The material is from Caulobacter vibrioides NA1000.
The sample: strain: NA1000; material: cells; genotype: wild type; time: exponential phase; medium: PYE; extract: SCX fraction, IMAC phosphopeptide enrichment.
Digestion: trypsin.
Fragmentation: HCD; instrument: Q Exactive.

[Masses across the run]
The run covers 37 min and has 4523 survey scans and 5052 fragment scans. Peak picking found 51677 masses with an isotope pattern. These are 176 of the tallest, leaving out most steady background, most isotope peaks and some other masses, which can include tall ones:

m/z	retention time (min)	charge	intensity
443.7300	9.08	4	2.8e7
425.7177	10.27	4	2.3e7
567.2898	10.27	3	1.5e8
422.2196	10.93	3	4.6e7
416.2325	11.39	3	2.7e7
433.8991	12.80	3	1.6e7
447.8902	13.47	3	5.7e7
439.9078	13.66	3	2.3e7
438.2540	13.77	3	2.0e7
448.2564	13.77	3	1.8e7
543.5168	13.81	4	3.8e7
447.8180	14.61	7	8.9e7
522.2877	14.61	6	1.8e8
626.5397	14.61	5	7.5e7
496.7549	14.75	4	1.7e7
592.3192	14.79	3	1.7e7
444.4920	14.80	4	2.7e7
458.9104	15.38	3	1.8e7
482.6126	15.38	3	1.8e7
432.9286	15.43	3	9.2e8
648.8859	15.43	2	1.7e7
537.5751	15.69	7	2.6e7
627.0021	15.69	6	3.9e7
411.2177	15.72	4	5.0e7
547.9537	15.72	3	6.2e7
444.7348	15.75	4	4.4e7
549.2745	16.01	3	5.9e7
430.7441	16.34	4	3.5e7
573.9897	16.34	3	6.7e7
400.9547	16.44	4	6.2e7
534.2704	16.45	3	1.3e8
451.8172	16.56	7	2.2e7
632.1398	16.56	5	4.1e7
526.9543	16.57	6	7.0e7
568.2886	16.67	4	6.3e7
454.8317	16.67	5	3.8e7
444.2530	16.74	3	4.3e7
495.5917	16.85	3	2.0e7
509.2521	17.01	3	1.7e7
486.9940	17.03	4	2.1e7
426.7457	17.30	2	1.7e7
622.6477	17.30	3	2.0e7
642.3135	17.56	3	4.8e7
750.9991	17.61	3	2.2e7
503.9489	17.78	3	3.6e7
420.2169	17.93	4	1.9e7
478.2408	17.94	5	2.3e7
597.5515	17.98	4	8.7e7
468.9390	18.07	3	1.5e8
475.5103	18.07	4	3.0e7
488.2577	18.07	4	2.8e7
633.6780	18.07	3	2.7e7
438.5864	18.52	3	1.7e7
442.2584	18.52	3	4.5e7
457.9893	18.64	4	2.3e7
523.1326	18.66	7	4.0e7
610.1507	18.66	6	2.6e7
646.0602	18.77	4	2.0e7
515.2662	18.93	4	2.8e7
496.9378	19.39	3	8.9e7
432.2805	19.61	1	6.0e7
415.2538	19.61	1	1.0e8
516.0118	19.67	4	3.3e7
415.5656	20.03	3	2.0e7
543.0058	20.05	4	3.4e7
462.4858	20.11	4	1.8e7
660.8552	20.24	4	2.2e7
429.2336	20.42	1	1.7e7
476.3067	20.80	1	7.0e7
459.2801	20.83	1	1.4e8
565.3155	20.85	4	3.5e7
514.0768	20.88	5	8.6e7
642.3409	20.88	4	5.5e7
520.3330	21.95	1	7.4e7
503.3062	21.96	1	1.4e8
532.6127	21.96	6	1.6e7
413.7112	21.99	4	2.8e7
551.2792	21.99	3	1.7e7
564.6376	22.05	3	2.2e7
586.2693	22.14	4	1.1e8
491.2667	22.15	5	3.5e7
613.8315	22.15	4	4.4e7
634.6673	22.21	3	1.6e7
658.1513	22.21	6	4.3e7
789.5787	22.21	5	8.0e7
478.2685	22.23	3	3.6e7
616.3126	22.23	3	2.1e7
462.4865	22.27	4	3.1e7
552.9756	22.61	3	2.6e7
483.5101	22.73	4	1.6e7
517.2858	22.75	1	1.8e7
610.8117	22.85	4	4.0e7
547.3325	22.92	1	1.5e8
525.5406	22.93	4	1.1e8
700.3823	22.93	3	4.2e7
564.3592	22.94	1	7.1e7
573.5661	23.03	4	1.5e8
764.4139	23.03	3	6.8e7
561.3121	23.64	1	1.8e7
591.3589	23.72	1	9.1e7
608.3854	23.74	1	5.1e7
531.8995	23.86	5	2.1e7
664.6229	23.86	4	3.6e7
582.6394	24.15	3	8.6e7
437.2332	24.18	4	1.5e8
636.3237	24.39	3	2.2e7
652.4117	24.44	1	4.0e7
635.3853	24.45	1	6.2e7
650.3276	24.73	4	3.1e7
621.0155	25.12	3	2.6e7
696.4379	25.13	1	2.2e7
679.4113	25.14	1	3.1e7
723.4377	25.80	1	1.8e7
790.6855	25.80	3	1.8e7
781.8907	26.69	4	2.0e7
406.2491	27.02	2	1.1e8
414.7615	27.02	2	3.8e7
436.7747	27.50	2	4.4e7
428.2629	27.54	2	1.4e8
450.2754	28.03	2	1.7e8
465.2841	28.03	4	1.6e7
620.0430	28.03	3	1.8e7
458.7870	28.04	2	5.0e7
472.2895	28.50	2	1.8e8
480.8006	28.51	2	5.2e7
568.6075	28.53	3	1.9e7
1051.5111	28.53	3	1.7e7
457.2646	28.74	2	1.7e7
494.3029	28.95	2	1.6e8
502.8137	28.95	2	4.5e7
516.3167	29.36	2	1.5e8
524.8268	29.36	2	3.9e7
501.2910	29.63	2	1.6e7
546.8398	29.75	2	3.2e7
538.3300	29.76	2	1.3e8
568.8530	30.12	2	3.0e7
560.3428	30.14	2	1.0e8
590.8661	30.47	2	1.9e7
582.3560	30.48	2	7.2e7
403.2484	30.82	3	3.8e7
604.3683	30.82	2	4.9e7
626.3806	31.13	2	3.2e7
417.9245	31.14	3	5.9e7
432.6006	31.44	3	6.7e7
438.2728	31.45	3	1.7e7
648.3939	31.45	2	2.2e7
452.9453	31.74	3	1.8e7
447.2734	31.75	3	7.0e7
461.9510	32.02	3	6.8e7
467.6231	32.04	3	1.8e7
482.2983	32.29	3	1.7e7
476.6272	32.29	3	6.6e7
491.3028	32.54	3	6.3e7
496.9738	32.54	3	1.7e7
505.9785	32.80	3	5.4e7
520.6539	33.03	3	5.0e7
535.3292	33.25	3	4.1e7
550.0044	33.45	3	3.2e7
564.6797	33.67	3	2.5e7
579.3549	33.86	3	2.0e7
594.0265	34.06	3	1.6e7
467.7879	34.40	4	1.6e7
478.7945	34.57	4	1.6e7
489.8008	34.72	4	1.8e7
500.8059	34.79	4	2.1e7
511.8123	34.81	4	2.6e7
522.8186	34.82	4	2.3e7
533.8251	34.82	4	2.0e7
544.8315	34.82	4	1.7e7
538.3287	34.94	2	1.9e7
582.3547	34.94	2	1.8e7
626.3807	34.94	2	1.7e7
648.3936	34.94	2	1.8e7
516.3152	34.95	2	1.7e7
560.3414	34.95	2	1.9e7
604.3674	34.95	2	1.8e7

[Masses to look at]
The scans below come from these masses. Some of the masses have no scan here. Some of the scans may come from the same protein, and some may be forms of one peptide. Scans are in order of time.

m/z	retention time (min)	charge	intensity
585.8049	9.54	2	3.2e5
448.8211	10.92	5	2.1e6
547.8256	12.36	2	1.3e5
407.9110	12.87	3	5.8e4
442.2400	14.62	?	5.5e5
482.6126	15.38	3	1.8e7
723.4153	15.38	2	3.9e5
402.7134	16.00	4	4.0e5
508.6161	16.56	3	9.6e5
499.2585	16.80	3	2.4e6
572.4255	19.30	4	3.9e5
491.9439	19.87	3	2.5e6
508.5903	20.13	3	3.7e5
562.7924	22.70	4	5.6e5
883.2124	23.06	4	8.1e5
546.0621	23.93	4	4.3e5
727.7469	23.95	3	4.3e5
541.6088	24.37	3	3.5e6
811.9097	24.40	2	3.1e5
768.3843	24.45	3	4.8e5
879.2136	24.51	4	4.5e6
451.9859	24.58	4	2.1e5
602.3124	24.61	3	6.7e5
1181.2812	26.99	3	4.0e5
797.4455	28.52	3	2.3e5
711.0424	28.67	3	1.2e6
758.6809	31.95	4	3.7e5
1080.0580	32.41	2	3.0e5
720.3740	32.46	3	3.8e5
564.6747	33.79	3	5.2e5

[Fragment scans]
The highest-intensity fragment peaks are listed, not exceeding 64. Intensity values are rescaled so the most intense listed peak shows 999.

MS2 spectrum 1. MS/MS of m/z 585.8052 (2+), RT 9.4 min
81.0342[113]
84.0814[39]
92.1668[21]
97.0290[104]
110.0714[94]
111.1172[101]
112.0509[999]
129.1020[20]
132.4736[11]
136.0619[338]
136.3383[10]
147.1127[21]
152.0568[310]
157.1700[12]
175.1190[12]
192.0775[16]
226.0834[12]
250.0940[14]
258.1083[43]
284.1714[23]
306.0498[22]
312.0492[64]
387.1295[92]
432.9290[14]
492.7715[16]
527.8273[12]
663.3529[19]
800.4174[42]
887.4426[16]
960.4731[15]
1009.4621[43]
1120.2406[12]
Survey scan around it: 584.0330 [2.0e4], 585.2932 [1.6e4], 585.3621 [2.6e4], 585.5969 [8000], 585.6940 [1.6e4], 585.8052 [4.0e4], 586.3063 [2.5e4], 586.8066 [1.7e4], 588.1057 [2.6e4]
Identified fragments: [(110.0714, "H immonium"), (258.1083, "b(3)"), (800.4174, "y(6)"), (84.0814, "K-NH3 immonium"), (284.1714, "y(2)"), (147.1127, "y(1)"), (129.1020, "y(1)-H2O"), (663.3529, "y(5)"), (887.4426, "b(8)"), (492.7715, "y(8)++")]
Assignment: ADALHHEIHK 45% / ADAIHHEIHK 45%
Leucine and isoleucine cannot be told apart here.
Protein: General stress protein 17O (CCNA_00990, A0A0H3C729)

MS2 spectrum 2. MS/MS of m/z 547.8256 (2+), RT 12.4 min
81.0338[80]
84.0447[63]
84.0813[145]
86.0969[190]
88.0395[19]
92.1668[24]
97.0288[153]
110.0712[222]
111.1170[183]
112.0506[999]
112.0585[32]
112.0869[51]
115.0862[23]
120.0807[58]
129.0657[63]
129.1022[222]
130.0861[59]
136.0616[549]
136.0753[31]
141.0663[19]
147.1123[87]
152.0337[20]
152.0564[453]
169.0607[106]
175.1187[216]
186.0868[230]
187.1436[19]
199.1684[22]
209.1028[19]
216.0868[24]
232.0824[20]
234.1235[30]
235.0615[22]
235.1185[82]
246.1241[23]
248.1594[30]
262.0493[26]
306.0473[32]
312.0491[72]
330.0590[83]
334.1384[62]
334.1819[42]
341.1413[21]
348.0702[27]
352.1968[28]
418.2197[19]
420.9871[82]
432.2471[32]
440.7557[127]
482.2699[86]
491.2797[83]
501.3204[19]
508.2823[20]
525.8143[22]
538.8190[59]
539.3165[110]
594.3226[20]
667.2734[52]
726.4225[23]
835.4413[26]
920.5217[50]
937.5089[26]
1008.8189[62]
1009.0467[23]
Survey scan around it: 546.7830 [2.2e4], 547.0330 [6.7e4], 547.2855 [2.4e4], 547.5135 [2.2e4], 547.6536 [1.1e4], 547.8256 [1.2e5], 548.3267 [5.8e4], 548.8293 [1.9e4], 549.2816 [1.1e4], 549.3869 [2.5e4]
Identified fragments: [(110.0712, "H immonium"), (175.1187, "y(1)"), (86.0969, "L/I immonium"), (440.7557, "y(7)++"), (539.3165, "p-NH3++"), (482.2699, "y(8)-H2O++"), (491.2797, "y(8)++"), (84.0447, "E-H2O immonium"), (538.8190, "p-H2O++"), (112.0869, "R-NH3 immonium"), (920.5217, "b(8)"), (334.1819, "b(3)-H2O"), (432.2471, "y(7)-NH3++"), (352.1968, "b(3)"), (726.4225, "y(6)-NH3"), (594.3226, "b(5)"), (187.1436, "a(2)"), (501.3204, "y(4)")]
Assignment: LTHLEAVRR 98%
Protein: Deoxyguanosinetriphosphate triphosphohydrolase-like protein (CCNA_02087, B8GX62)

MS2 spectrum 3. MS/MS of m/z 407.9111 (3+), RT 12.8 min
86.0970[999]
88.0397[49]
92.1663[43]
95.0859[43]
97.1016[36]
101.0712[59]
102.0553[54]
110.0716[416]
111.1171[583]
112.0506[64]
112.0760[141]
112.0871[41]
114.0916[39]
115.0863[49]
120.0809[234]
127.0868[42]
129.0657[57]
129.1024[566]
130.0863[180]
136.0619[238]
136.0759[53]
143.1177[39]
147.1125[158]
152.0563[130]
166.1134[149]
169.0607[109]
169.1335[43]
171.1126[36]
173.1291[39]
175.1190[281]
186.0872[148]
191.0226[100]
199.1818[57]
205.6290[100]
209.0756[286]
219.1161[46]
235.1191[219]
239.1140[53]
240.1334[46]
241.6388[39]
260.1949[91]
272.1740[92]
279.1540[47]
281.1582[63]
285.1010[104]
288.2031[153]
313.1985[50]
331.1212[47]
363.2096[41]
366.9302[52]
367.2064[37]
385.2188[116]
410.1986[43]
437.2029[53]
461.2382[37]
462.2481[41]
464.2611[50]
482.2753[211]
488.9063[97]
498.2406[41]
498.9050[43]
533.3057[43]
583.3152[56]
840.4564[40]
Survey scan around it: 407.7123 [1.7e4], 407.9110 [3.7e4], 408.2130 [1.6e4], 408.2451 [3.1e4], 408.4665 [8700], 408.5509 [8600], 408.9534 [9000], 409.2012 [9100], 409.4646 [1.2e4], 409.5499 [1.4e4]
Identified fragments: [(86.0970, "L/I immonium"), (175.1190, "y(1)"), (166.1134, "y(2)++"), (205.6290, "b(4)++"), (102.0553, "E immonium"), (313.1985, "b(3)"), (112.0871, "R-NH3 immonium")]
Assignment: RGVPPIAAERR 60% / other 40%
Protein: NADP-dependent malic enzyme (CCNA_02704, A0A0H3CCV7), if the peptide is right

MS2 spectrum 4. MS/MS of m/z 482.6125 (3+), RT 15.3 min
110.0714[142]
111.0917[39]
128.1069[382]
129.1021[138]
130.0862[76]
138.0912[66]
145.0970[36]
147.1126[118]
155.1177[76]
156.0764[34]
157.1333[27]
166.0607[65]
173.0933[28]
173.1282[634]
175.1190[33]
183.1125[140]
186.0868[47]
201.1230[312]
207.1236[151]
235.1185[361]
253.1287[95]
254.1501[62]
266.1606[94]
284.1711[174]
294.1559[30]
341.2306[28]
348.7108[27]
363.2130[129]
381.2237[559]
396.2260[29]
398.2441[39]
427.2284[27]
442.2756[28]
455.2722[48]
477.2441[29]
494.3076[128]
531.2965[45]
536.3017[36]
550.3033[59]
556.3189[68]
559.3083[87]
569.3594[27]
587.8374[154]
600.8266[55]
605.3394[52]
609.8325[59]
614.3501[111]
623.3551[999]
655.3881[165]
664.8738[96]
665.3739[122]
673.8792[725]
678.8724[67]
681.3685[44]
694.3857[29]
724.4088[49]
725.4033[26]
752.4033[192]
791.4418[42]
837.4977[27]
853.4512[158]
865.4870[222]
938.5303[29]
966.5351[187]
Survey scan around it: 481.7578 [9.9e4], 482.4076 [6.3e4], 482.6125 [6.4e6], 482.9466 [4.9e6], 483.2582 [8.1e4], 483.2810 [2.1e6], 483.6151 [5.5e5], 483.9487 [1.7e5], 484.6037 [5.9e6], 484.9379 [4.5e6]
Identified fragments: [(623.3551, "y(5)"), (673.8792, "y(12)++"), (173.1282, "a(2)"), (381.2237, "y(3)"), (235.1185, "PH internal"), (201.1230, "b(2)"), (284.1711, "y(2)"), (655.3881, "b(6)"), (587.8374, "y(10)++"), (207.1236, "PH-CO internal"), (110.0714, "H immonium"), (183.1125, "b(2)-H2O"), (129.1021, "y(1)-H2O"), (363.2130, "y(3)-H2O"), (494.3076, "y(4)"), (665.3739, "y(12)-H2O++ 13C"), (147.1126, "y(1)"), (614.3501, "y(11)-H2O++"), (664.8738, "y(12)-H2O++"), (266.1606, "y(2)-H2O"), (130.0862, "y(1)-NH3"), (254.1501, "b(3)-H2O"), (605.3394, "y(5)-H2O"), (455.2722, "AIRN internal"), (531.2965, "y(9)++"), (791.4418, "y(7)"), (145.0970, "TA-CO internal"), (396.2260, "y(7)++"), (694.3857, "y(6)"), (477.2441, "ELPH internal"), (442.2756, "TAIR internal"), (341.2306, "AIR internal"), (173.0933, "TA internal")]
Assignment: VTAIRNPAELPHK 99%
Protein: Glyceraldehyde 3-phosphate dehydrogenase (CCNA_03358, A0A0H3CEP3)

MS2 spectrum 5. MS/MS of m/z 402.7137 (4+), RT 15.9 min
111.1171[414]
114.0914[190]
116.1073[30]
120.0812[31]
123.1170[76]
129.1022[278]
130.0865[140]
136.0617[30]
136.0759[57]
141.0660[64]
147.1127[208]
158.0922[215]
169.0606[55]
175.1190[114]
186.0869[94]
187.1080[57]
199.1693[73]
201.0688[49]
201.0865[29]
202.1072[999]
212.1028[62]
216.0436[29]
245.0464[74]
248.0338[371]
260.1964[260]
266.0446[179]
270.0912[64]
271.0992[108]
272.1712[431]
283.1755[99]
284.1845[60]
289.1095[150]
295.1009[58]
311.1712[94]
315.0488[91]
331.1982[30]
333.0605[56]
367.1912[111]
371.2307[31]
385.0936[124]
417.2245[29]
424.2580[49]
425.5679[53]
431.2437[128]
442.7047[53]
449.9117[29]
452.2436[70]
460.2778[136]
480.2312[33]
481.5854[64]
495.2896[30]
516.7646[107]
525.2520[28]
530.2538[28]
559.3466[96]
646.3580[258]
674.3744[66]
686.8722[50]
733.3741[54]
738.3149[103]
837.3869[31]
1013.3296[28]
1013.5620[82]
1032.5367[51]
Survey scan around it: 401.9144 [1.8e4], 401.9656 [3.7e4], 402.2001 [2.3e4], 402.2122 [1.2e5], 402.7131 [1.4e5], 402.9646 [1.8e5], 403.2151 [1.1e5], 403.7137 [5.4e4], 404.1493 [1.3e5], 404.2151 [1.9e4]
Identified fragments: [(129.1022, "y(1)-H2O"), (260.1964, "y(2)"), (646.3580, "y(11)++"), (147.1127, "y(1)"), (130.0865, "y(1)-NH3"), (460.2778, "y(4)"), (431.2437, "y(11)+++"), (559.3466, "y(5)"), (674.3744, "y(6)"), (371.2307, "y(3)-H2O"), (525.2520, "b(9)++")]
Assignment: MNAPIRNHDVAELK 90%
Protein: Acetyl ornithine aminotransferase (CCNA_03233, A0A0H3CBV1)

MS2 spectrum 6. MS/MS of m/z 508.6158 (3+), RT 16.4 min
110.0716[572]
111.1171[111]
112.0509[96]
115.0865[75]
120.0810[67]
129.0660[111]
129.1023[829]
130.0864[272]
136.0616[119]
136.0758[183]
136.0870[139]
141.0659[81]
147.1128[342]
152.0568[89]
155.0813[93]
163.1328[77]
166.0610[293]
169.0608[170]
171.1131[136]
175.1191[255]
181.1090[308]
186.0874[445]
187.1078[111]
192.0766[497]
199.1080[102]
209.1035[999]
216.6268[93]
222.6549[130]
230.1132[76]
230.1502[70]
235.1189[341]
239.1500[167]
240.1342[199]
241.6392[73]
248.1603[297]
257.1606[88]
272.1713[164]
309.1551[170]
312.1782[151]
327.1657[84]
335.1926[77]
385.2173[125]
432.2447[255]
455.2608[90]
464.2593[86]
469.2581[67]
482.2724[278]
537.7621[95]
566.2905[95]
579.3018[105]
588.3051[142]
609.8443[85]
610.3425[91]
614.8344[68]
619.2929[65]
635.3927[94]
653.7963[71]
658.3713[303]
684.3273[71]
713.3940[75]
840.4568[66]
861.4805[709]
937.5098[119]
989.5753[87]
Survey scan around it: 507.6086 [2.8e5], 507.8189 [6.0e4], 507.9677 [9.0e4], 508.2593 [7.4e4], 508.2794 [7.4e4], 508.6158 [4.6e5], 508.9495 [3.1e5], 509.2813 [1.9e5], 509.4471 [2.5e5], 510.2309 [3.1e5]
Identified fragments: [(209.1035, "b(2)"), (861.4805, "y(7)"), (110.0716, "H immonium"), (181.1090, "a(2)"), (658.3713, "y(11)++"), (175.1191, "y(1)"), (136.0758, "Y immonium"), (309.1551, "PTQ-H2O internal"), (635.3927, "y(5)"), (610.3425, "y(10)++ 13C"), (455.2608, "PTQK internal"), (989.5753, "y(8)"), (609.8443, "y(10)++"), (327.1657, "PTQ internal")]
Assignment: AHPTQKPEALLYR 99%
Protein: DNA methyltransferase CcrM (ccrMIM, B8GZ33)

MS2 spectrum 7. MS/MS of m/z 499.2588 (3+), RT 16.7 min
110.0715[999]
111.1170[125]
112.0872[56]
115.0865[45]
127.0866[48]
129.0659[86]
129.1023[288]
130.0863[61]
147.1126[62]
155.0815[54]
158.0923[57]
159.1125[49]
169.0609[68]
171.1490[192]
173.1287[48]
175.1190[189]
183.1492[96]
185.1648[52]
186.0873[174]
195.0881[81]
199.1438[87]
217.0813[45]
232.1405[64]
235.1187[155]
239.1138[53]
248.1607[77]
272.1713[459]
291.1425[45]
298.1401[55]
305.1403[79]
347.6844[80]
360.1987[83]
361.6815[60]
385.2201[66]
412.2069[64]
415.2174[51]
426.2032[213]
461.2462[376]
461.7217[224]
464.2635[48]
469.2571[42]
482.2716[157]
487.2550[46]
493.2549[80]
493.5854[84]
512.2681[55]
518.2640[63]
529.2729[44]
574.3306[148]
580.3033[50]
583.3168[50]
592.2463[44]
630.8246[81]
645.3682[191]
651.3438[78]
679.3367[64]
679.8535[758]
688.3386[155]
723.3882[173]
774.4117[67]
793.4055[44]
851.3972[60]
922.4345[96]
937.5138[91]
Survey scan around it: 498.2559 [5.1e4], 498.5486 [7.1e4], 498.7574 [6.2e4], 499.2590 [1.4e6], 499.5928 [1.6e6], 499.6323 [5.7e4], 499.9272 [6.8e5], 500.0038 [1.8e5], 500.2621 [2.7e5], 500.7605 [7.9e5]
Identified fragments: [(110.0715, "H immonium"), (679.8535, "y(12)++"), (461.2462, "y(4)"), (461.7217, "b(8)++"), (426.2032, "b(7)++"), (645.3682, "y(6)"), (175.1190, "y(1)"), (186.0873, "QG internal"), (574.3306, "y(5)"), (922.4345, "b(8)"), (493.5854, "p-NH3+++"), (360.1987, "y(3)"), (195.0881, "b(2)"), (493.2549, "p-H2O+++"), (305.1403, "b(5)++"), (651.3438, "y(11)++"), (774.4117, "y(7)"), (232.1405, "y(2)"), (518.2640, "b(9)++"), (361.6815, "b(6)++"), (851.3972, "b(7)"), (158.0923, "y(1)-NH3"), (112.0872, "R-NH3 immonium"), (415.2174, "EAIT internal"), (592.2463, "b(5)-NH3")]
Assignment: HGERELEAITQGR 99%
Protein: 5-methylcytosine-specific restriction enzyme MRR (CCNA_00658, A0A0H3C4A5)

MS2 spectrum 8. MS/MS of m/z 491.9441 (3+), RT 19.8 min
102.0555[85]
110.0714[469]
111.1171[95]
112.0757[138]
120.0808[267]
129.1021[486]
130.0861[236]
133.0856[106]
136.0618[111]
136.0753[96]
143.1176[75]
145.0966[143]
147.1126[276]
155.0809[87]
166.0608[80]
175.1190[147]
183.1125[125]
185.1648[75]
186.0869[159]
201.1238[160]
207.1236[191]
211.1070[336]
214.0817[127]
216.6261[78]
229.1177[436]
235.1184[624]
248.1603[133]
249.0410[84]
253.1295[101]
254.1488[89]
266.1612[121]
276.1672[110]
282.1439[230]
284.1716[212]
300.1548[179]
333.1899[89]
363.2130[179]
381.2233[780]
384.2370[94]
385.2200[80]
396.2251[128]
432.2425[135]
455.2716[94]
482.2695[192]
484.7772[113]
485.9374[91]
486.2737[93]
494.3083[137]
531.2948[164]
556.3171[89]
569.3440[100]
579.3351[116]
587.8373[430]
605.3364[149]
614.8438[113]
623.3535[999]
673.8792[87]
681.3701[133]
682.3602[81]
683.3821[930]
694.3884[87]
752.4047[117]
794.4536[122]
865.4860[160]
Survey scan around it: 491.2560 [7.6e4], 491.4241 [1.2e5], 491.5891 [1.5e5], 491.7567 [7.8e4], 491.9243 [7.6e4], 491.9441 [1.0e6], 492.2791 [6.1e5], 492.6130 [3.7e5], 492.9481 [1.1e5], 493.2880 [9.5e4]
Relative to scan 4, this peptide measures about 27.99 Da heavier. Shared peaks include scan 4's y(3), y(4), y(5), y(6), y(7)++, y(9)++, y(10)++ and y(12)++. Shifted by that mass: scan 4's b(2) to 229.1177, b(6) to 683.3821.
Identified fragments: [(623.3535, "y(5)"), (683.3821, "b(6)"), (381.2233, "y(3)"), (235.1184, "PH internal"), (129.1021, "y(1)-H2O"), (110.0714, "H immonium"), (229.1177, "b(2)"), (587.8373, "y(10)++"), (211.1070, "b(2)-H2O"), (147.1126, "y(1)"), (130.0861, "y(1)-NH3"), (282.1439, "b(3)-H2O"), (284.1716, "y(2)"), (207.1236, "PH-CO internal"), (363.2130, "y(3)-H2O"), (300.1548, "b(3)"), (531.2948, "y(9)++"), (201.1238, "a(2)"), (605.3364, "y(5)-H2O"), (494.3083, "y(4)"), (396.2251, "y(7)++"), (266.1612, "y(2)-H2O"), (614.8438, "y(11)-NH3++"), (276.1672, "b(5)-H2O++"), (569.3440, "b(5)"), (384.2370, "IRN internal"), (455.2716, "AIRN internal"), (486.2737, "p-H2O+++ 13C"), (485.9374, "p-H2O+++"), (333.1899, "b(6)-H2O++"), (694.3884, "y(6)"), (673.8792, "y(12)++"), (102.0555, "E immonium")]
Assignment: (fo)-VTAIRNPAELPHK 90%
Protein: Glyceraldehyde 3-phosphate dehydrogenase (CCNA_03358, A0A0H3CEP3)

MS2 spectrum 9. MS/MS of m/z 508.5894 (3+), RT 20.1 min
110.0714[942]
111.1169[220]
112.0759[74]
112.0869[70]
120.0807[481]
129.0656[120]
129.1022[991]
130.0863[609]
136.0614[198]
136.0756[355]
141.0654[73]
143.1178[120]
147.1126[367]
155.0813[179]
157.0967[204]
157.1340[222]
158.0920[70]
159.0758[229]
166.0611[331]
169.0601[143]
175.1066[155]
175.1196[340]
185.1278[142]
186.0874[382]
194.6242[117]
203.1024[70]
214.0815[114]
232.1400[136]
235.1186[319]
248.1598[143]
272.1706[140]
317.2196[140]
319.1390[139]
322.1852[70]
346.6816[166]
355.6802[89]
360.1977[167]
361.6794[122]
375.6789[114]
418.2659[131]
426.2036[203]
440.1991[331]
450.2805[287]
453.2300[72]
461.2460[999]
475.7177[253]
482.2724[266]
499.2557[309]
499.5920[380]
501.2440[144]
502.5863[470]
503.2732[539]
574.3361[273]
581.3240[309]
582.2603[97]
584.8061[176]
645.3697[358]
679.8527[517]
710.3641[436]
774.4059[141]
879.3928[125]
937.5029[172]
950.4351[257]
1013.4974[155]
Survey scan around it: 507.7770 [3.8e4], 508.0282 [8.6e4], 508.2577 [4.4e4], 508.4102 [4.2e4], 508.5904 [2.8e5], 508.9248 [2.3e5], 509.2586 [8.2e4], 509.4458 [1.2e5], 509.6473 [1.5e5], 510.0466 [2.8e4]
Relative to scan 7, this peptide measures about 27.99 Da heavier. The peaks in common include that scan's y(1), y(2), y(3), y(4), y(5), y(6), y(7) and y(12)++. Shifted by that mass, divided by the ion's charge: scan 7's b(5)++ to 319.1390, b(6)++ to 375.6789, b(7) to 879.3928, b(7)++ to 440.1991, b(8) to 950.4351.
Identified fragments: [(461.2460, "y(4)"), (110.0714, "H immonium"), (679.8527, "y(12)++"), (502.5863, "p-H2O+++"), (645.3697, "y(6)"), (175.1196, "y(1)"), (440.1991, "b(7)++"), (166.0611, "b(1)"), (574.3361, "y(5)"), (950.4351, "b(8)"), (475.7177, "b(8)++"), (360.1977, "y(3)"), (774.4059, "y(7)"), (319.1390, "b(5)++"), (232.1400, "y(2)"), (879.3928, "b(7)"), (375.6789, "b(6)++"), (112.0869, "R-NH3 immonium"), (158.0920, "y(1)-NH3")]
Assignment: (fo)-HGERELEAITQGR 75% / other 25%
Protein: 5-methylcytosine-specific restriction enzyme MRR (CCNA_00658, A0A0H3C4A5), if the peptide is right

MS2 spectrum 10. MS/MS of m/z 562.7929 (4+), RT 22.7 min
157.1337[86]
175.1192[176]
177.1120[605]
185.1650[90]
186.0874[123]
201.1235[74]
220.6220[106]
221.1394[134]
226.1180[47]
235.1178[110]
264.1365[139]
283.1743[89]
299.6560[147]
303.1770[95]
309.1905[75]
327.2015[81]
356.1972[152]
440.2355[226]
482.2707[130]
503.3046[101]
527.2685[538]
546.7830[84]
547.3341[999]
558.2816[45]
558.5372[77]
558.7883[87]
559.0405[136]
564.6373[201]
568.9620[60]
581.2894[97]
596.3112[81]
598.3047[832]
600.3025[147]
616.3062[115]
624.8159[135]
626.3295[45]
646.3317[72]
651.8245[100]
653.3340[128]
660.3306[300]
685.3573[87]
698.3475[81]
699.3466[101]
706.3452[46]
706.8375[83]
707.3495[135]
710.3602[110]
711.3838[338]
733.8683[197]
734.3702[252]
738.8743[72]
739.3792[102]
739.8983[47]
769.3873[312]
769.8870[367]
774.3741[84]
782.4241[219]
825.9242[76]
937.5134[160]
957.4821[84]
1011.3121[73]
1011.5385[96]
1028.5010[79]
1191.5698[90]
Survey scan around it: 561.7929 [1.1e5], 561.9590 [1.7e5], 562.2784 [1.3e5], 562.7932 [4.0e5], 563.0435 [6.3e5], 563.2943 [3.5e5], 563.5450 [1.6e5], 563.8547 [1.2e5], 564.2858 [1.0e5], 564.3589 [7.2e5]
Identified fragments: [(598.3047, "y(5)"), (527.2685, "y(4)"), (769.8870, "b(13)++ 13C"), (711.3838, "y(6)"), (769.3873, "b(13)++"), (660.3306, "b(11)++"), (734.3702, "y(13)-H2O++"), (440.2355, "y(3)"), (782.4241, "y(7)"), (733.8683, "b(12)++"), (175.1192, "y(1)"), (356.1972, "y(6)++"), (299.6560, "y(5)++"), (264.1365, "y(4)++"), (624.8159, "b(10)++"), (707.3495, "y(18)+++"), (616.3062, "b(10)-NH3++"), (220.6220, "y(3)++"), (651.8245, "b(11)-NH3++"), (303.1770, "y(2)"), (558.7883, "b(9)-NH3++"), (1028.5010, "b(18)-H2O++"), (558.5372, "p-NH3++++"), (825.9242, "b(14)++"), (201.1235, "LS internal"), (558.2816, "y(10)++")]
Assignment: KYDLSREQLDAFALASHQR 99%
Protein: 3-ketoacyl-CoA thiolase (CCNA_00820, A0A0H3C6D4)

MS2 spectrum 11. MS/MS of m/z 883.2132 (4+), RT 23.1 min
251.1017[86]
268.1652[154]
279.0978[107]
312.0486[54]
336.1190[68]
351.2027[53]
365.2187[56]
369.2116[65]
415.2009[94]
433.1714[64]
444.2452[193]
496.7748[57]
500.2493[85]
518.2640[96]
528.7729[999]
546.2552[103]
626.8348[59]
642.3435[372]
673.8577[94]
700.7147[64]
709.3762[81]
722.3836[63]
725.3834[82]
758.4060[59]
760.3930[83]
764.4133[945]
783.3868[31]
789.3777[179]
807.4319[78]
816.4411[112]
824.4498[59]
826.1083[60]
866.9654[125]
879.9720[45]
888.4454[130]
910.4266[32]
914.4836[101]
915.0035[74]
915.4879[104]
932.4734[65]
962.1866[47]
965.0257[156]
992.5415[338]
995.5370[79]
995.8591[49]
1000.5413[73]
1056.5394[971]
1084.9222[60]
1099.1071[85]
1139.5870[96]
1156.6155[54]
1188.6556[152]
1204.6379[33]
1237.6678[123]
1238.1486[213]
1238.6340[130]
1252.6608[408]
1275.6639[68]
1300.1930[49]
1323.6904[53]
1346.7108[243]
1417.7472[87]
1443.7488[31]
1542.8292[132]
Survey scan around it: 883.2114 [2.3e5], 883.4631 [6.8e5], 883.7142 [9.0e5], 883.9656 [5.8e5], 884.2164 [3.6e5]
Identified fragments: [(528.7729, "y(10)++"), (1056.5394, "y(10)"), (1252.6608, "y(12)"), (642.3435, "y(6)"), (992.5415, "y(10)-CH4SO"), (444.2452, "y(4)"), (789.3777, "y(7)"), (268.1652, "GPI internal"), (1188.6556, "y(12)-CH4SO"), (888.4454, "y(8)"), (279.0978, "b(2)"), (546.2552, "b(5)"), (914.4836, "b(27)+++"), (518.2640, "a(5)"), (1139.5870, "b(22)++"), (415.2009, "PAVM(ox) internal"), (251.1017, "a(2)"), (725.3834, "y(7)-CH4SO"), (995.5370, "y(29)+++"), (336.1190, "b(3)"), (369.2116, "GPIT internal"), (932.4734, "b(9)"), (433.1714, "b(4)"), (824.4498, "y(8)-CH4SO"), (626.8348, "y(12)++"), (496.7748, "y(10)-CH4SO++"), (365.2187, "PPAV internal"), (1323.6904, "y(13)"), (995.8591, "b(29)+++"), (879.9720, "y(18)++")]
Assignment: YDGPITTLAPEAEREKPPAVAAPVPAVM(ox)PTPAEK 90%
Protein: Peptidase, M16 family (CCNA_03699, A0A0H3CC94)

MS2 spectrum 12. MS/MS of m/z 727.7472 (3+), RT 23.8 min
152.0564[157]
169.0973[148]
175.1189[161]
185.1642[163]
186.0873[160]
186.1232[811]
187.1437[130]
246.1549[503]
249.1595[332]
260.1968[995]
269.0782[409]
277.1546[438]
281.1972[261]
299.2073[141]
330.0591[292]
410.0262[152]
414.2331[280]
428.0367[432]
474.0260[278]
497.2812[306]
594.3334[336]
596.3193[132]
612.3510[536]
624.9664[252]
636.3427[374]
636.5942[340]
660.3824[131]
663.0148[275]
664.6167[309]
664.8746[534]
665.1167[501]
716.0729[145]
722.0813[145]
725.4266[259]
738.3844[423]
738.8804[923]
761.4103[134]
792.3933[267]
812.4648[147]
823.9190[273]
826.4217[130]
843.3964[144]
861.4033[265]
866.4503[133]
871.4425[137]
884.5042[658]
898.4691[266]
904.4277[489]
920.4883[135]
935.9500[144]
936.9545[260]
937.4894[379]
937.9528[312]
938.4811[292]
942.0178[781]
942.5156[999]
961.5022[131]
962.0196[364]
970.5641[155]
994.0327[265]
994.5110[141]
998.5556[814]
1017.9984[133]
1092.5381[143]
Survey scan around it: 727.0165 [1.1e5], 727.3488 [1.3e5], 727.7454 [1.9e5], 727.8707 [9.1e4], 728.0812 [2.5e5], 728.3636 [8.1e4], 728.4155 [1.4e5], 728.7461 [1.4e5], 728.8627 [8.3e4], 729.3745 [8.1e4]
Identified fragments: [(942.5156, "y(18)++ 13C"), (260.1968, "y(2)"), (998.5556, "y(19)++"), (186.1232, "b(2)"), (942.0178, "y(18)++"), (884.5042, "y(17)++"), (414.2331, "b(4)"), (281.1972, "b(3)-H2O"), (970.5641, "y(9)"), (169.0973, "b(2)-NH3"), (812.4648, "y(15)++"), (722.0813, "p-NH3+++"), (299.2073, "b(3)"), (761.4103, "b(15)++"), (660.3824, "y(6)"), (961.5022, "b(19)++")]
Assignment: GKLDGSSIRVPTPNVSVVDLK 90%
Protein: Glyceraldehyde 3-phosphate dehydrogenase (CCNA_03358, A0A0H3CEP3)

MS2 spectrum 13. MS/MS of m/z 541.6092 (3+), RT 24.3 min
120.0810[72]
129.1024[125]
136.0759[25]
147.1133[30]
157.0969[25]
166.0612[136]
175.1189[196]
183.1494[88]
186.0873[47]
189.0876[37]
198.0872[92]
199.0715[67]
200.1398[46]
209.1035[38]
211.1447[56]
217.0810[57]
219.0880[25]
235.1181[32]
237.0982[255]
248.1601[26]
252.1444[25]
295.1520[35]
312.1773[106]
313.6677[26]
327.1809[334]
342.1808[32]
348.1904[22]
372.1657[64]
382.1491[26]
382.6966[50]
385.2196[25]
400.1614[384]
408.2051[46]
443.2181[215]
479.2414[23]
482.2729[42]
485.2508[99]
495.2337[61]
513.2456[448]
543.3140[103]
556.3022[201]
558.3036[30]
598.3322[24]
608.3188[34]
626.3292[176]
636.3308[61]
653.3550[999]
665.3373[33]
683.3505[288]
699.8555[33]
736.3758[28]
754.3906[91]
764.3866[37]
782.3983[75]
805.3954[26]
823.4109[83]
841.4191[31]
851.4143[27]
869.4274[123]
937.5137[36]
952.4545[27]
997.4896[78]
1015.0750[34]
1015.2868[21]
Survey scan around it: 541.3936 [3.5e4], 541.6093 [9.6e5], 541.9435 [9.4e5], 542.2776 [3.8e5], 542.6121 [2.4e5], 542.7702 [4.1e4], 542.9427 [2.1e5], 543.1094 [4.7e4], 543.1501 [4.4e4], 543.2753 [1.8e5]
Identified fragments: [(653.3550, "y(5)"), (513.2456, "b(4)"), (400.1614, "b(3)"), (327.1809, "y(5)++"), (683.3505, "b(6)"), (237.0982, "b(2)"), (443.2181, "y(3)"), (556.3022, "y(4)"), (175.1189, "y(1)"), (626.3292, "b(5)"), (166.0612, "b(1)"), (869.4274, "y(7)"), (312.1773, "y(2)"), (485.2508, "a(4)"), (754.3906, "b(7)"), (183.1494, "PL-CO internal"), (823.4109, "b(8)-H2O"), (997.4896, "y(9)"), (782.3983, "y(6)"), (199.0715, "SE-H2O internal"), (372.1657, "a(3)"), (636.3308, "y(5)-NH3"), (495.2337, "b(4)-H2O"), (217.0810, "SE internal"), (211.1447, "PL internal"), (382.6966, "y(6)-H2O++"), (209.1035, "a(2)"), (764.3866, "y(6)-H2O"), (189.0876, "SE-CO internal"), (295.1520, "y(2)-NH3"), (608.3188, "b(5)-H2O"), (665.3373, "b(6)-H2O"), (342.1808, "b(6)++"), (841.4191, "b(8)"), (736.3758, "b(7)-H2O"), (952.4545, "b(9)-H2O"), (851.4143, "y(7)-H2O"), (382.1491, "b(3)-H2O"), (313.6677, "b(5)++"), (136.0759, "Y immonium"), (219.0880, "b(2)-H2O"), (598.3322, "a(5)"), (479.2414, "PLMH internal"), (348.1904, "AYL internal")]
Assignment: (fo)-HAYLLGASEPLMHR 90%
Protein: Alanine--tRNA ligase (alaS, Q9A5C1)

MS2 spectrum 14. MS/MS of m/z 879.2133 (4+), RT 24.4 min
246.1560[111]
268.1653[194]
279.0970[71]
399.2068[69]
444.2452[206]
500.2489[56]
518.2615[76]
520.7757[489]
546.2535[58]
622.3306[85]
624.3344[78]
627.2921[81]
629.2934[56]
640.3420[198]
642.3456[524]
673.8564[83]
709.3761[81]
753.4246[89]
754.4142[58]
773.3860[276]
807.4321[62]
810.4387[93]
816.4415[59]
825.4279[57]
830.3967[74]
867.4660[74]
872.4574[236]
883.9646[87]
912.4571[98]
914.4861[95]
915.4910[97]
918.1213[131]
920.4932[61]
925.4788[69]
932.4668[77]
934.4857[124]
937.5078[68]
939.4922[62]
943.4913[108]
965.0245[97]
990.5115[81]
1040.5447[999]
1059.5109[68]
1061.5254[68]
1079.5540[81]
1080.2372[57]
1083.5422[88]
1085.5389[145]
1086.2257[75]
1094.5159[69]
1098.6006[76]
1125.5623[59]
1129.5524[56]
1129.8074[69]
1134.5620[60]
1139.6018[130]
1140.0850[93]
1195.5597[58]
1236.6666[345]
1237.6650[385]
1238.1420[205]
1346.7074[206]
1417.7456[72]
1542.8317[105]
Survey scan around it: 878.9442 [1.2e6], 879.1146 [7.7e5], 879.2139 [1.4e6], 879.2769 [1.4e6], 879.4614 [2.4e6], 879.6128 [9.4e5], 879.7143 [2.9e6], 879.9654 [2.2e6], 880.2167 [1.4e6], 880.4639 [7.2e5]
Relative to scan 11, this peptide measures about 16.00 Da lighter. Recurring here: scan 11's b(2), b(5), b(9), b(27)+++, y(4) and y(6). Moved by the same mass, divided by the ion's charge: that scan's b(29)+++ to 990.5115, y(7) to 773.3860, y(8) to 872.4574, y(10) to 1040.5447, y(10)++ to 520.7757.
Identified fragments: [(1040.5447, "y(10)"), (642.3456, "y(6)"), (520.7757, "y(10)++"), (1237.6650, "b(24)++"), (1236.6666, "y(12)"), (773.3860, "y(7)"), (872.4574, "y(8)"), (444.2452, "y(4)"), (268.1653, "GPI internal"), (1139.6018, "y(11)"), (943.4913, "y(9)"), (914.4861, "b(27)+++"), (990.5115, "b(29)+++"), (624.3344, "y(6)-H2O"), (932.4668, "b(9)"), (518.2615, "a(5)"), (279.0970, "b(2)"), (925.4788, "y(9)-H2O"), (399.2068, "PAVM internal"), (546.2535, "b(5)"), (1080.2372, "b(32)+++"), (825.4279, "b(24)+++"), (629.2934, "b(6)-H2O")]
Assignment: YDGPITTLAPEAEREKPPAVAAPVPAVMPTPAEK 90%
Protein: Peptidase, M16 family (CCNA_03699, A0A0H3CC94)

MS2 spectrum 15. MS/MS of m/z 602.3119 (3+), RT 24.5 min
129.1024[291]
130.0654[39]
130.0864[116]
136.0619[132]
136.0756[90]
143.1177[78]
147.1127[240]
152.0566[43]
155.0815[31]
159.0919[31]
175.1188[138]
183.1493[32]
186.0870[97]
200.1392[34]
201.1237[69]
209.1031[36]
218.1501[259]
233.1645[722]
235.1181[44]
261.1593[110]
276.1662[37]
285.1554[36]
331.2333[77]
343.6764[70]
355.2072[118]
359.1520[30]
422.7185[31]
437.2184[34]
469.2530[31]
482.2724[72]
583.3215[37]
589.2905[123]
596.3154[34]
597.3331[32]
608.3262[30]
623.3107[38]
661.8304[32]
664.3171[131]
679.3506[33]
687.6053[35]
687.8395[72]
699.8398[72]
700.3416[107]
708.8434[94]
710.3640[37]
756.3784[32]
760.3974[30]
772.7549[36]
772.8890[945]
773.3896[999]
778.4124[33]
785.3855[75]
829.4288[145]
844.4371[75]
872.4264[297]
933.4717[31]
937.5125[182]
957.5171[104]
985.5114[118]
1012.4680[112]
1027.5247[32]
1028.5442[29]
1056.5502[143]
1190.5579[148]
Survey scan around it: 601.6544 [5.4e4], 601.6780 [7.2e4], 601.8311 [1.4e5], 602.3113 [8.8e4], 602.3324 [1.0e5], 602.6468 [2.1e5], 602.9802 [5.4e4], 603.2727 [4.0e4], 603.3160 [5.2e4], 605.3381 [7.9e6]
Identified fragments: [(773.3896, "y(13)++ 13C"), (772.8890, "y(13)++"), (233.1645, "a(2)"), (129.1024, "y(1)-H2O"), (218.1501, "y(2)"), (147.1127, "y(1)"), (829.4288, "y(14)++"), (355.2072, "y(3)"), (130.0864, "y(1)-NH3"), (261.1593, "b(2)"), (136.0756, "Y immonium"), (785.3855, "b(13)-H2O++"), (687.8395, "y(11)++"), (201.1237, "y(2)-NH3"), (623.3107, "y(10)++"), (209.1031, "HA internal"), (596.3154, "p-H2O+++"), (200.1392, "y(2)-H2O"), (597.3331, "y(5)"), (1027.5247, "b(9)-H2O"), (760.3974, "y(6)")]
Assignment: FIGIEREAEYLEHAK 99%
Protein: DNA methyltransferase CcrM (ccrMIM, B8GZ33)

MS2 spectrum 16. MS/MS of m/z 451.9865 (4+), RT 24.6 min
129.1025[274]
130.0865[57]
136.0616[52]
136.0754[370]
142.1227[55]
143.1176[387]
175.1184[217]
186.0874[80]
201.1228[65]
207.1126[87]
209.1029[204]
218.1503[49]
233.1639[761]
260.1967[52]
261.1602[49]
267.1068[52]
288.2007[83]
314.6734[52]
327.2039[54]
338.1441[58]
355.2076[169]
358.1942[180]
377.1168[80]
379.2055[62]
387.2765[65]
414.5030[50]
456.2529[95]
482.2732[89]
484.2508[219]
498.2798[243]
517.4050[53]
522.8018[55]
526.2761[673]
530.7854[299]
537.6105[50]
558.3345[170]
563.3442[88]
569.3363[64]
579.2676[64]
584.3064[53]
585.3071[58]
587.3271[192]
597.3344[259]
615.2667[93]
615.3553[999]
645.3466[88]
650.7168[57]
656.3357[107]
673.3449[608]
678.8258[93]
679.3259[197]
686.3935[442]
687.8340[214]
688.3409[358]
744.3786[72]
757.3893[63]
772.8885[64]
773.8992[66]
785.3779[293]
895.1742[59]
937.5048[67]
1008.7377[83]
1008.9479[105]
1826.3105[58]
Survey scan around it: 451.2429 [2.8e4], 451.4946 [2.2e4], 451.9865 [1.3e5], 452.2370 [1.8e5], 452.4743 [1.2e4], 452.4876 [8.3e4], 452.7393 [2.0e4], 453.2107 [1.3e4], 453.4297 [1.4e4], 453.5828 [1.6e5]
The same neutral mass as scan 15, in a different charge state and at about the same time. The peaks in common include that scan's b(2), y(2), y(3), y(5), y(11)++ and y(13)++.
Identified fragments: [(233.1639, "a(2)"), (136.0754, "Y immonium"), (688.3409, "y(11)++ 13C"), (785.3779, "b(13)-H2O++"), (129.1025, "y(1)-H2O"), (597.3344, "y(5)"), (484.2508, "y(4)"), (687.8340, "y(11)++"), (679.3259, "y(11)-NH3++"), (355.2076, "y(3)"), (456.2529, "GIER internal"), (678.8258, "y(11)-H2O++"), (744.3786, "y(12)++"), (201.1228, "y(2)-NH3"), (772.8885, "y(13)++"), (338.1441, "EHA internal"), (130.0865, "y(1)-NH3"), (261.1602, "b(2)"), (218.1503, "y(2)")]
Assignment: FIGIEREAEYLEHAK 99%
Protein: DNA methyltransferase CcrM (ccrMIM, B8GZ33)

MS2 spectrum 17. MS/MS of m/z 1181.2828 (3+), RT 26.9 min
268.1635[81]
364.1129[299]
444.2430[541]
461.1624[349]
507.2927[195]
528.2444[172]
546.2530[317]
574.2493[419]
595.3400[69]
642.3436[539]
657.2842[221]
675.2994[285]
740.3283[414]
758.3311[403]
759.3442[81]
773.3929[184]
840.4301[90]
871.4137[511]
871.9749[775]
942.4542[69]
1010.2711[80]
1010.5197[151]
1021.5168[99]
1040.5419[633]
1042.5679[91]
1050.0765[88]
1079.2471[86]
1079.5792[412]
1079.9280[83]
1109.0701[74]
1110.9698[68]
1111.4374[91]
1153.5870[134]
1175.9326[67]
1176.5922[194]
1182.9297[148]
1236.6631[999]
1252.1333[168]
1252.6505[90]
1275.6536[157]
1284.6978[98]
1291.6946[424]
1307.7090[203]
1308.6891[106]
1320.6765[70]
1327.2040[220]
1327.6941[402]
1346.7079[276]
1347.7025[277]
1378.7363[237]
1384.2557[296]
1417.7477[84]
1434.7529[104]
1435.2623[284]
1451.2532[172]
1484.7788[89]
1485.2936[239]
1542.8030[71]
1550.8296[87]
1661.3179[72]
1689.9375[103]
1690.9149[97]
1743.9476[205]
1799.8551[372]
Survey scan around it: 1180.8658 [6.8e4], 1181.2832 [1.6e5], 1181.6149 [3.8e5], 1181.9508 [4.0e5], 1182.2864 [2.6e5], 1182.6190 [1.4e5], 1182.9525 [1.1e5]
Identified fragments: [(1236.6631, "y(12)"), (871.9749, "y(18)++"), (1040.5419, "y(10)"), (444.2430, "y(4)"), (642.3436, "y(6)"), (871.4137, "b(8)-H2O"), (1291.6946, "y(25)++"), (574.2493, "b(5)"), (758.3311, "b(7)-H2O"), (1327.6941, "y(26)++ 13C"), (1799.8551, "b(16)"), (461.1624, "b(4)"), (546.2530, "a(5)"), (364.1129, "b(3)"), (675.2994, "b(6)"), (1378.7363, "y(14)"), (657.2842, "b(6)-H2O"), (1327.2040, "y(26)++"), (1307.7090, "y(13)"), (507.2927, "PPAVAA internal"), (773.3929, "y(7)"), (1153.5870, "b(22)++"), (1484.7788, "y(29)++"), (1079.2471, "y(32)+++"), (268.1635, "GPI internal"), (1109.0701, "b(21)-H2O++"), (942.4542, "b(9)-H2O")]
Assignment: (fo)-YDGPITTLAPEAEREKPPAVAAPVPAVMPTPAEK 40% / other 60%
Protein: Peptidase, M16 family (CCNA_03699, A0A0H3CC94), if the peptide is right

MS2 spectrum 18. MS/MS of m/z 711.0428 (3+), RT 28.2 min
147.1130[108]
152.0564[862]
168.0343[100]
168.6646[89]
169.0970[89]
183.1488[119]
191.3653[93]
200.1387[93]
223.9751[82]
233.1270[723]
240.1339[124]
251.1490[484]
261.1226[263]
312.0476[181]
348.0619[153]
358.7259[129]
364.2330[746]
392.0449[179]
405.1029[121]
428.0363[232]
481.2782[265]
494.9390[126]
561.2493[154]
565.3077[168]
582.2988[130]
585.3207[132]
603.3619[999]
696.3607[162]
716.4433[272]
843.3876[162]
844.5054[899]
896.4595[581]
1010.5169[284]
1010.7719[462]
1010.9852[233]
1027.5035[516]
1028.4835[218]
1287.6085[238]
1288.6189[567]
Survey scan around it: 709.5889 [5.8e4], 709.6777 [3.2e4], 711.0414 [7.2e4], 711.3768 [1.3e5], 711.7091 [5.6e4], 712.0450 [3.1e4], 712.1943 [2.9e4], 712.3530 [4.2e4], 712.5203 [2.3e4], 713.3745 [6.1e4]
Identified fragments: [(603.3619, "b(6)"), (844.5054, "b(8)"), (364.2330, "b(3)"), (233.1270, "PY-CO internal"), (896.4595, "y(10)"), (1027.5035, "y(11)"), (251.1490, "b(2)"), (716.4433, "b(7)"), (481.2782, "PAALQ internal"), (261.1226, "PY internal"), (1287.6085, "y(13)"), (582.2988, "y(6)"), (358.7259, "b(7)++"), (240.1339, "PAA internal"), (169.0970, "PA internal")]
Assignment: IHIPAALQPYMGGVTHIGGQA 90%
Protein: Serine--tRNA ligase (serS, B8GX53)

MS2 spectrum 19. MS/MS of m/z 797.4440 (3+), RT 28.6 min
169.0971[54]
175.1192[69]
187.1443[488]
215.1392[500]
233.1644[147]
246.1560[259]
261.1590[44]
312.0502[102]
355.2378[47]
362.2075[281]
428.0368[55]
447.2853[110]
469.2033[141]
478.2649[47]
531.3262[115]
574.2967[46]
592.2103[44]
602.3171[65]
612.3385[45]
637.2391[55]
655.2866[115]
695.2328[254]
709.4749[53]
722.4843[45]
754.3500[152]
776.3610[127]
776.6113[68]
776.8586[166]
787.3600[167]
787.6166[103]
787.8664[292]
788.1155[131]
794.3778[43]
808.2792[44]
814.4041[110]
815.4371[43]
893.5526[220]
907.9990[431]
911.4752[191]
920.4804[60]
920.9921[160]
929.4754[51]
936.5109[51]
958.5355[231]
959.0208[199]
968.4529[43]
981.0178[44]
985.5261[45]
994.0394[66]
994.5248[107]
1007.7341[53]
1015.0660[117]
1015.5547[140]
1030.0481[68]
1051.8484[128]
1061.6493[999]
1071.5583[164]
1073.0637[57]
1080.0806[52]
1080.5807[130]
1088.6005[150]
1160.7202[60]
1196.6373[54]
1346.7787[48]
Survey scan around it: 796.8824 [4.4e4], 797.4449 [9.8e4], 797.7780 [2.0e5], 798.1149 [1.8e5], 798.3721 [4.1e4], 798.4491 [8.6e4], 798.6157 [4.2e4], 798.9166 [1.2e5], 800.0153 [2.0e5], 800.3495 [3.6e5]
Identified fragments: [(1061.6493, "y(10)"), (215.1392, "b(2)"), (187.1443, "a(2)"), (907.9990, "y(17)++"), (362.2075, "b(3)"), (958.5355, "y(18)++"), (893.5526, "y(8)"), (1088.6005, "y(20)++"), (233.1644, "LF-CO internal"), (469.2033, "PANGE internal"), (1080.5807, "y(20)-NH3++ 13C"), (1015.0660, "y(19)++"), (531.3262, "y(10)++"), (655.2866, "PANGEW internal"), (447.2853, "y(8)++"), (1160.7202, "y(11)"), (169.0971, "PA internal"), (709.4749, "y(6)"), (1080.0806, "y(20)-NH3++"), (1346.7787, "y(12)"), (355.2378, "y(6)++"), (261.1590, "LF internal"), (815.4371, "y(15)-NH3++")]
Assignment: TLFLTPANGEWVPAPSPVLRPK 90%
Protein: Lysozyme (spmX, A0A0H3C9Y4)

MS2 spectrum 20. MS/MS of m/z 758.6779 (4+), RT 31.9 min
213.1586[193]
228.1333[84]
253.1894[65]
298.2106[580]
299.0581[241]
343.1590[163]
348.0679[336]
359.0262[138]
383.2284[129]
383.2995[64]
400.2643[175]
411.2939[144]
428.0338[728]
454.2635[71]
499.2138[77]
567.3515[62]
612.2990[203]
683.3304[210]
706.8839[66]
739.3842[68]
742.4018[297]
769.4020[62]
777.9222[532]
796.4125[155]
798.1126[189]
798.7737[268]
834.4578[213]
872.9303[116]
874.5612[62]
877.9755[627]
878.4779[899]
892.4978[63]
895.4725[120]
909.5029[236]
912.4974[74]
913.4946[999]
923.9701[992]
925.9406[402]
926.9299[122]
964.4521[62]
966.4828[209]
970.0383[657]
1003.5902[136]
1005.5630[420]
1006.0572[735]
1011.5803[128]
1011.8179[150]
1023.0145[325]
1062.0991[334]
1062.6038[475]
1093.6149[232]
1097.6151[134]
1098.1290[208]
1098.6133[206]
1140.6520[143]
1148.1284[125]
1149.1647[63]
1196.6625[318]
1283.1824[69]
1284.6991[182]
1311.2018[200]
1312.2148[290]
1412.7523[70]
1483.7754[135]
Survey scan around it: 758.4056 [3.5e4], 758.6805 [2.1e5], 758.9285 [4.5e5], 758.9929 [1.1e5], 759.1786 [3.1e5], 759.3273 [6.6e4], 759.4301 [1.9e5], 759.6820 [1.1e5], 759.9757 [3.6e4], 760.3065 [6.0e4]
Identified fragments: [(913.4946, "y(17)++"), (878.4779, "y(16)++ 13C"), (1006.0572, "b(22)-H2O++"), (970.0383, "y(18)++"), (877.9755, "y(16)++"), (298.2106, "b(3)"), (777.9222, "y(14)++"), (1062.6038, "y(20)++ 13C"), (1005.5630, "y(19)++"), (1062.0991, "y(20)++"), (1196.6625, "y(23)++"), (742.4018, "y(13)++"), (909.5029, "b(10)"), (1093.6149, "b(12)"), (834.4578, "y(15)++"), (1311.2018, "y(26)++"), (213.1586, "VI internal"), (798.1126, "y(23)+++"), (1284.6991, "y(11)"), (400.2643, "y(3)"), (343.1590, "IGGD internal"), (411.2939, "b(4)"), (1140.6520, "y(9)"), (1003.5902, "y(8)"), (1483.7754, "y(13)"), (1097.6151, "y(21)++"), (383.2284, "PTAL internal"), (1148.1284, "y(22)++"), (228.1333, "IGG internal"), (454.2635, "PTALA internal"), (1412.7523, "y(12)"), (706.8839, "y(12)++"), (383.2995, "a(4)"), (567.3515, "PTALAI internal"), (769.4020, "y(14)-NH3++")]
Assignment: VVVIGGDPTALAIASLAAQSGHETFLLRPK 99%
Protein: Xanthine and CO dehydrogenases maturation factor, XdhC/CoxF family (CCNA_03692, A0A0H3CE19)

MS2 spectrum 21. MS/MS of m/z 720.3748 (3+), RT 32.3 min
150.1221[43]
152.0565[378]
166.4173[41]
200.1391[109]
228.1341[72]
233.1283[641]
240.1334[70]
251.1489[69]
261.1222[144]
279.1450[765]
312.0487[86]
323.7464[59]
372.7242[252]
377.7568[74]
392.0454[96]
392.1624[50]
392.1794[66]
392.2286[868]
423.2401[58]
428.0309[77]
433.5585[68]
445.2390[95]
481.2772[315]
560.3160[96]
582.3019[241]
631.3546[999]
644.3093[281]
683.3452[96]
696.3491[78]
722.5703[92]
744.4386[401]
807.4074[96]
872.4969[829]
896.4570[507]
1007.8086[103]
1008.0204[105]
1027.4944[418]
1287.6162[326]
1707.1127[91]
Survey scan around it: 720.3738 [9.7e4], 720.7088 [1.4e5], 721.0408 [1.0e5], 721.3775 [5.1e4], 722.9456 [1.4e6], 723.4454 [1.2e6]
Against scan 18, the neutral mass is about 28.00 Da heavier. Shared peaks include that scan's y(6), y(10), y(11) and y(13). Shifted by that mass, divided by the ion's charge: scan 18's b(2) to 279.1450, b(3) to 392.2286, b(6) to 631.3546, b(7) to 744.4386, b(7)++ to 372.7242.
Identified fragments: [(631.3546, "b(6)"), (392.2286, "b(3)"), (872.4969, "b(8)"), (279.1450, "b(2)"), (233.1283, "PY-CO internal"), (896.4570, "y(10)"), (1027.4944, "y(11)"), (744.4386, "b(7)"), (1287.6162, "y(13)"), (481.2772, "PAALQ internal"), (644.3093, "y(13)++"), (372.7242, "b(7)++"), (582.3019, "y(6)"), (261.1222, "PY internal"), (683.3452, "y(7)"), (560.3160, "b(5)"), (445.2390, "y(5)"), (228.1341, "IGG internal"), (240.1334, "PAA internal"), (251.1489, "a(2)"), (392.1624, "PYM internal")]
Assignment: (fo)-IHIPAALQPYMGGVTHIGGQA 85% / other 15%
Protein: Serine--tRNA ligase (serS, B8GX53)

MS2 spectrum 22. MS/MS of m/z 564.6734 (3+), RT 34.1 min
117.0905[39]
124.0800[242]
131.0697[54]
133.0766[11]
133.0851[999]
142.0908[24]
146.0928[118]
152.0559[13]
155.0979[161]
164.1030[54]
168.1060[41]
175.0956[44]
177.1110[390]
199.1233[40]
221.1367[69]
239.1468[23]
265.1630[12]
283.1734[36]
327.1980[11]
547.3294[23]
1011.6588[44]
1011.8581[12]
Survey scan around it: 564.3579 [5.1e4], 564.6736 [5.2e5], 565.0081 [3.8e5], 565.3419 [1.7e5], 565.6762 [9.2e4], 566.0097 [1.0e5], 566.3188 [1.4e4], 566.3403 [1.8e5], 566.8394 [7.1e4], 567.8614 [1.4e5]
Identified fragments: no ion series assigned
Assignment: no peptide assigned

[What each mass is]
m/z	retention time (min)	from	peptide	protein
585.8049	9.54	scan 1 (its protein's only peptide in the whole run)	ADALHHEIHK (I or L uncertain)	General stress protein 17O (A0A0H3C729) (rests on one peptide)
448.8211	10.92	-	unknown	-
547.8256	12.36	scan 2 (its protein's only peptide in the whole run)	LTHLEAVRR	CCNA_02087 (rests on one peptide)
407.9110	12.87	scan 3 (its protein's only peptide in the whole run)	RGVPPIAAERR (uncertain)	NADP-dependent malic enzyme (A0A0H3CCV7), if the peptide is right (rests on one peptide)
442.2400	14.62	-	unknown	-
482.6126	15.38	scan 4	VTAIRNPAELPHK	Glyceraldehyde 3-phosphate dehydrogenase (A0A0H3CEP3)
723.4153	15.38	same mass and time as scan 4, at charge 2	VTAIRNPAELPHK	Glyceraldehyde 3-phosphate dehydrogenase (A0A0H3CEP3)
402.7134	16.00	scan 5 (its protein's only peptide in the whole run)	MNAPIRNHDVAELK	Acetyl ornithine aminotransferase (A0A0H3CBV1) (rests on one peptide)
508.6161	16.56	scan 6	AHPTQKPEALLYR	ccrMIM
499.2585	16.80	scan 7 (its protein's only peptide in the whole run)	HGERELEAITQGR	5-methylcytosine-specific restriction enzyme MRR (A0A0H3C4A5) (rests on one peptide)
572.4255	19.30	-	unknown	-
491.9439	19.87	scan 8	(fo)-VTAIRNPAELPHK	Glyceraldehyde 3-phosphate dehydrogenase (A0A0H3CEP3)
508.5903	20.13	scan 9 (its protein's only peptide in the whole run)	(fo)-HGERELEAITQGR (uncertain)	5-methylcytosine-specific restriction enzyme MRR (A0A0H3C4A5), if the peptide is right (rests on one peptide)
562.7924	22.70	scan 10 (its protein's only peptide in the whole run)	KYDLSREQLDAFALASHQR	3-ketoacyl-CoA thiolase (A0A0H3C6D4) (rests on one peptide)
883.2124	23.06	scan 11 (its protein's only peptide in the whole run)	YDGPITTLAPEAEREKPPAVAAPVPAVM(ox)PTPAEK	Peptidase, M16 family (A0A0H3CC94) (rests on one peptide)
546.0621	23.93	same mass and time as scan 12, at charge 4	GKLDGSSIRVPTPNVSVVDLK	Glyceraldehyde 3-phosphate dehydrogenase (A0A0H3CEP3)
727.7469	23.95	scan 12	GKLDGSSIRVPTPNVSVVDLK	Glyceraldehyde 3-phosphate dehydrogenase (A0A0H3CEP3)
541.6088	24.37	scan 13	(fo)-HAYLLGASEPLMHR	alaS
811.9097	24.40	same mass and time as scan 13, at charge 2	(fo)-HAYLLGASEPLMHR	alaS
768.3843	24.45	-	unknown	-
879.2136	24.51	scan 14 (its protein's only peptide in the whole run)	YDGPITTLAPEAEREKPPAVAAPVPAVMPTPAEK	Peptidase, M16 family (A0A0H3CC94) (rests on one peptide)
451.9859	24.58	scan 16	FIGIEREAEYLEHAK	ccrMIM
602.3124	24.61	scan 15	FIGIEREAEYLEHAK	ccrMIM
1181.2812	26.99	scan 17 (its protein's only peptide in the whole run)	(fo)-YDGPITTLAPEAEREKPPAVAAPVPAVMPTPAEK (only a guess)	Peptidase, M16 family (A0A0H3CC94), if the peptide is right (rests on one peptide)
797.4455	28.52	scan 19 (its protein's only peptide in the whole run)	TLFLTPANGEWVPAPSPVLRPK	spmX (rests on one peptide)
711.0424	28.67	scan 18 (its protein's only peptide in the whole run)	IHIPAALQPYMGGVTHIGGQA	serS (rests on one peptide)
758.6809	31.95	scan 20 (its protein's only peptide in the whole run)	VVVIGGDPTALAIASLAAQSGHETFLLRPK	Xanthine and CO dehydrogenases maturation factor, XdhC/CoxF family (A0A0H3CE19) (rests on one peptide)
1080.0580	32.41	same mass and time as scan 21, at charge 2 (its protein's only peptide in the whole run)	(fo)-IHIPAALQPYMGGVTHIGGQA	serS (rests on one peptide)
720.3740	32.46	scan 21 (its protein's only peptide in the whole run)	(fo)-IHIPAALQPYMGGVTHIGGQA	serS (rests on one peptide)
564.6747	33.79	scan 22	unknown	-

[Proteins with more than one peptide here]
- Scans 4, 8 and 12: 2 peptides of Glyceraldehyde 3-phosphate dehydrogenase (CCNA_03358, A0A0H3CEP3). These scans cover residues 76-88 and 226-246 of its 335 residues.
- Scans 6, 15 and 16: 2 peptides of DNA methyltransferase CcrM (ccrMIM, B8GZ33). These scans cover residues 188-200 and 233-247 of its 358 residues.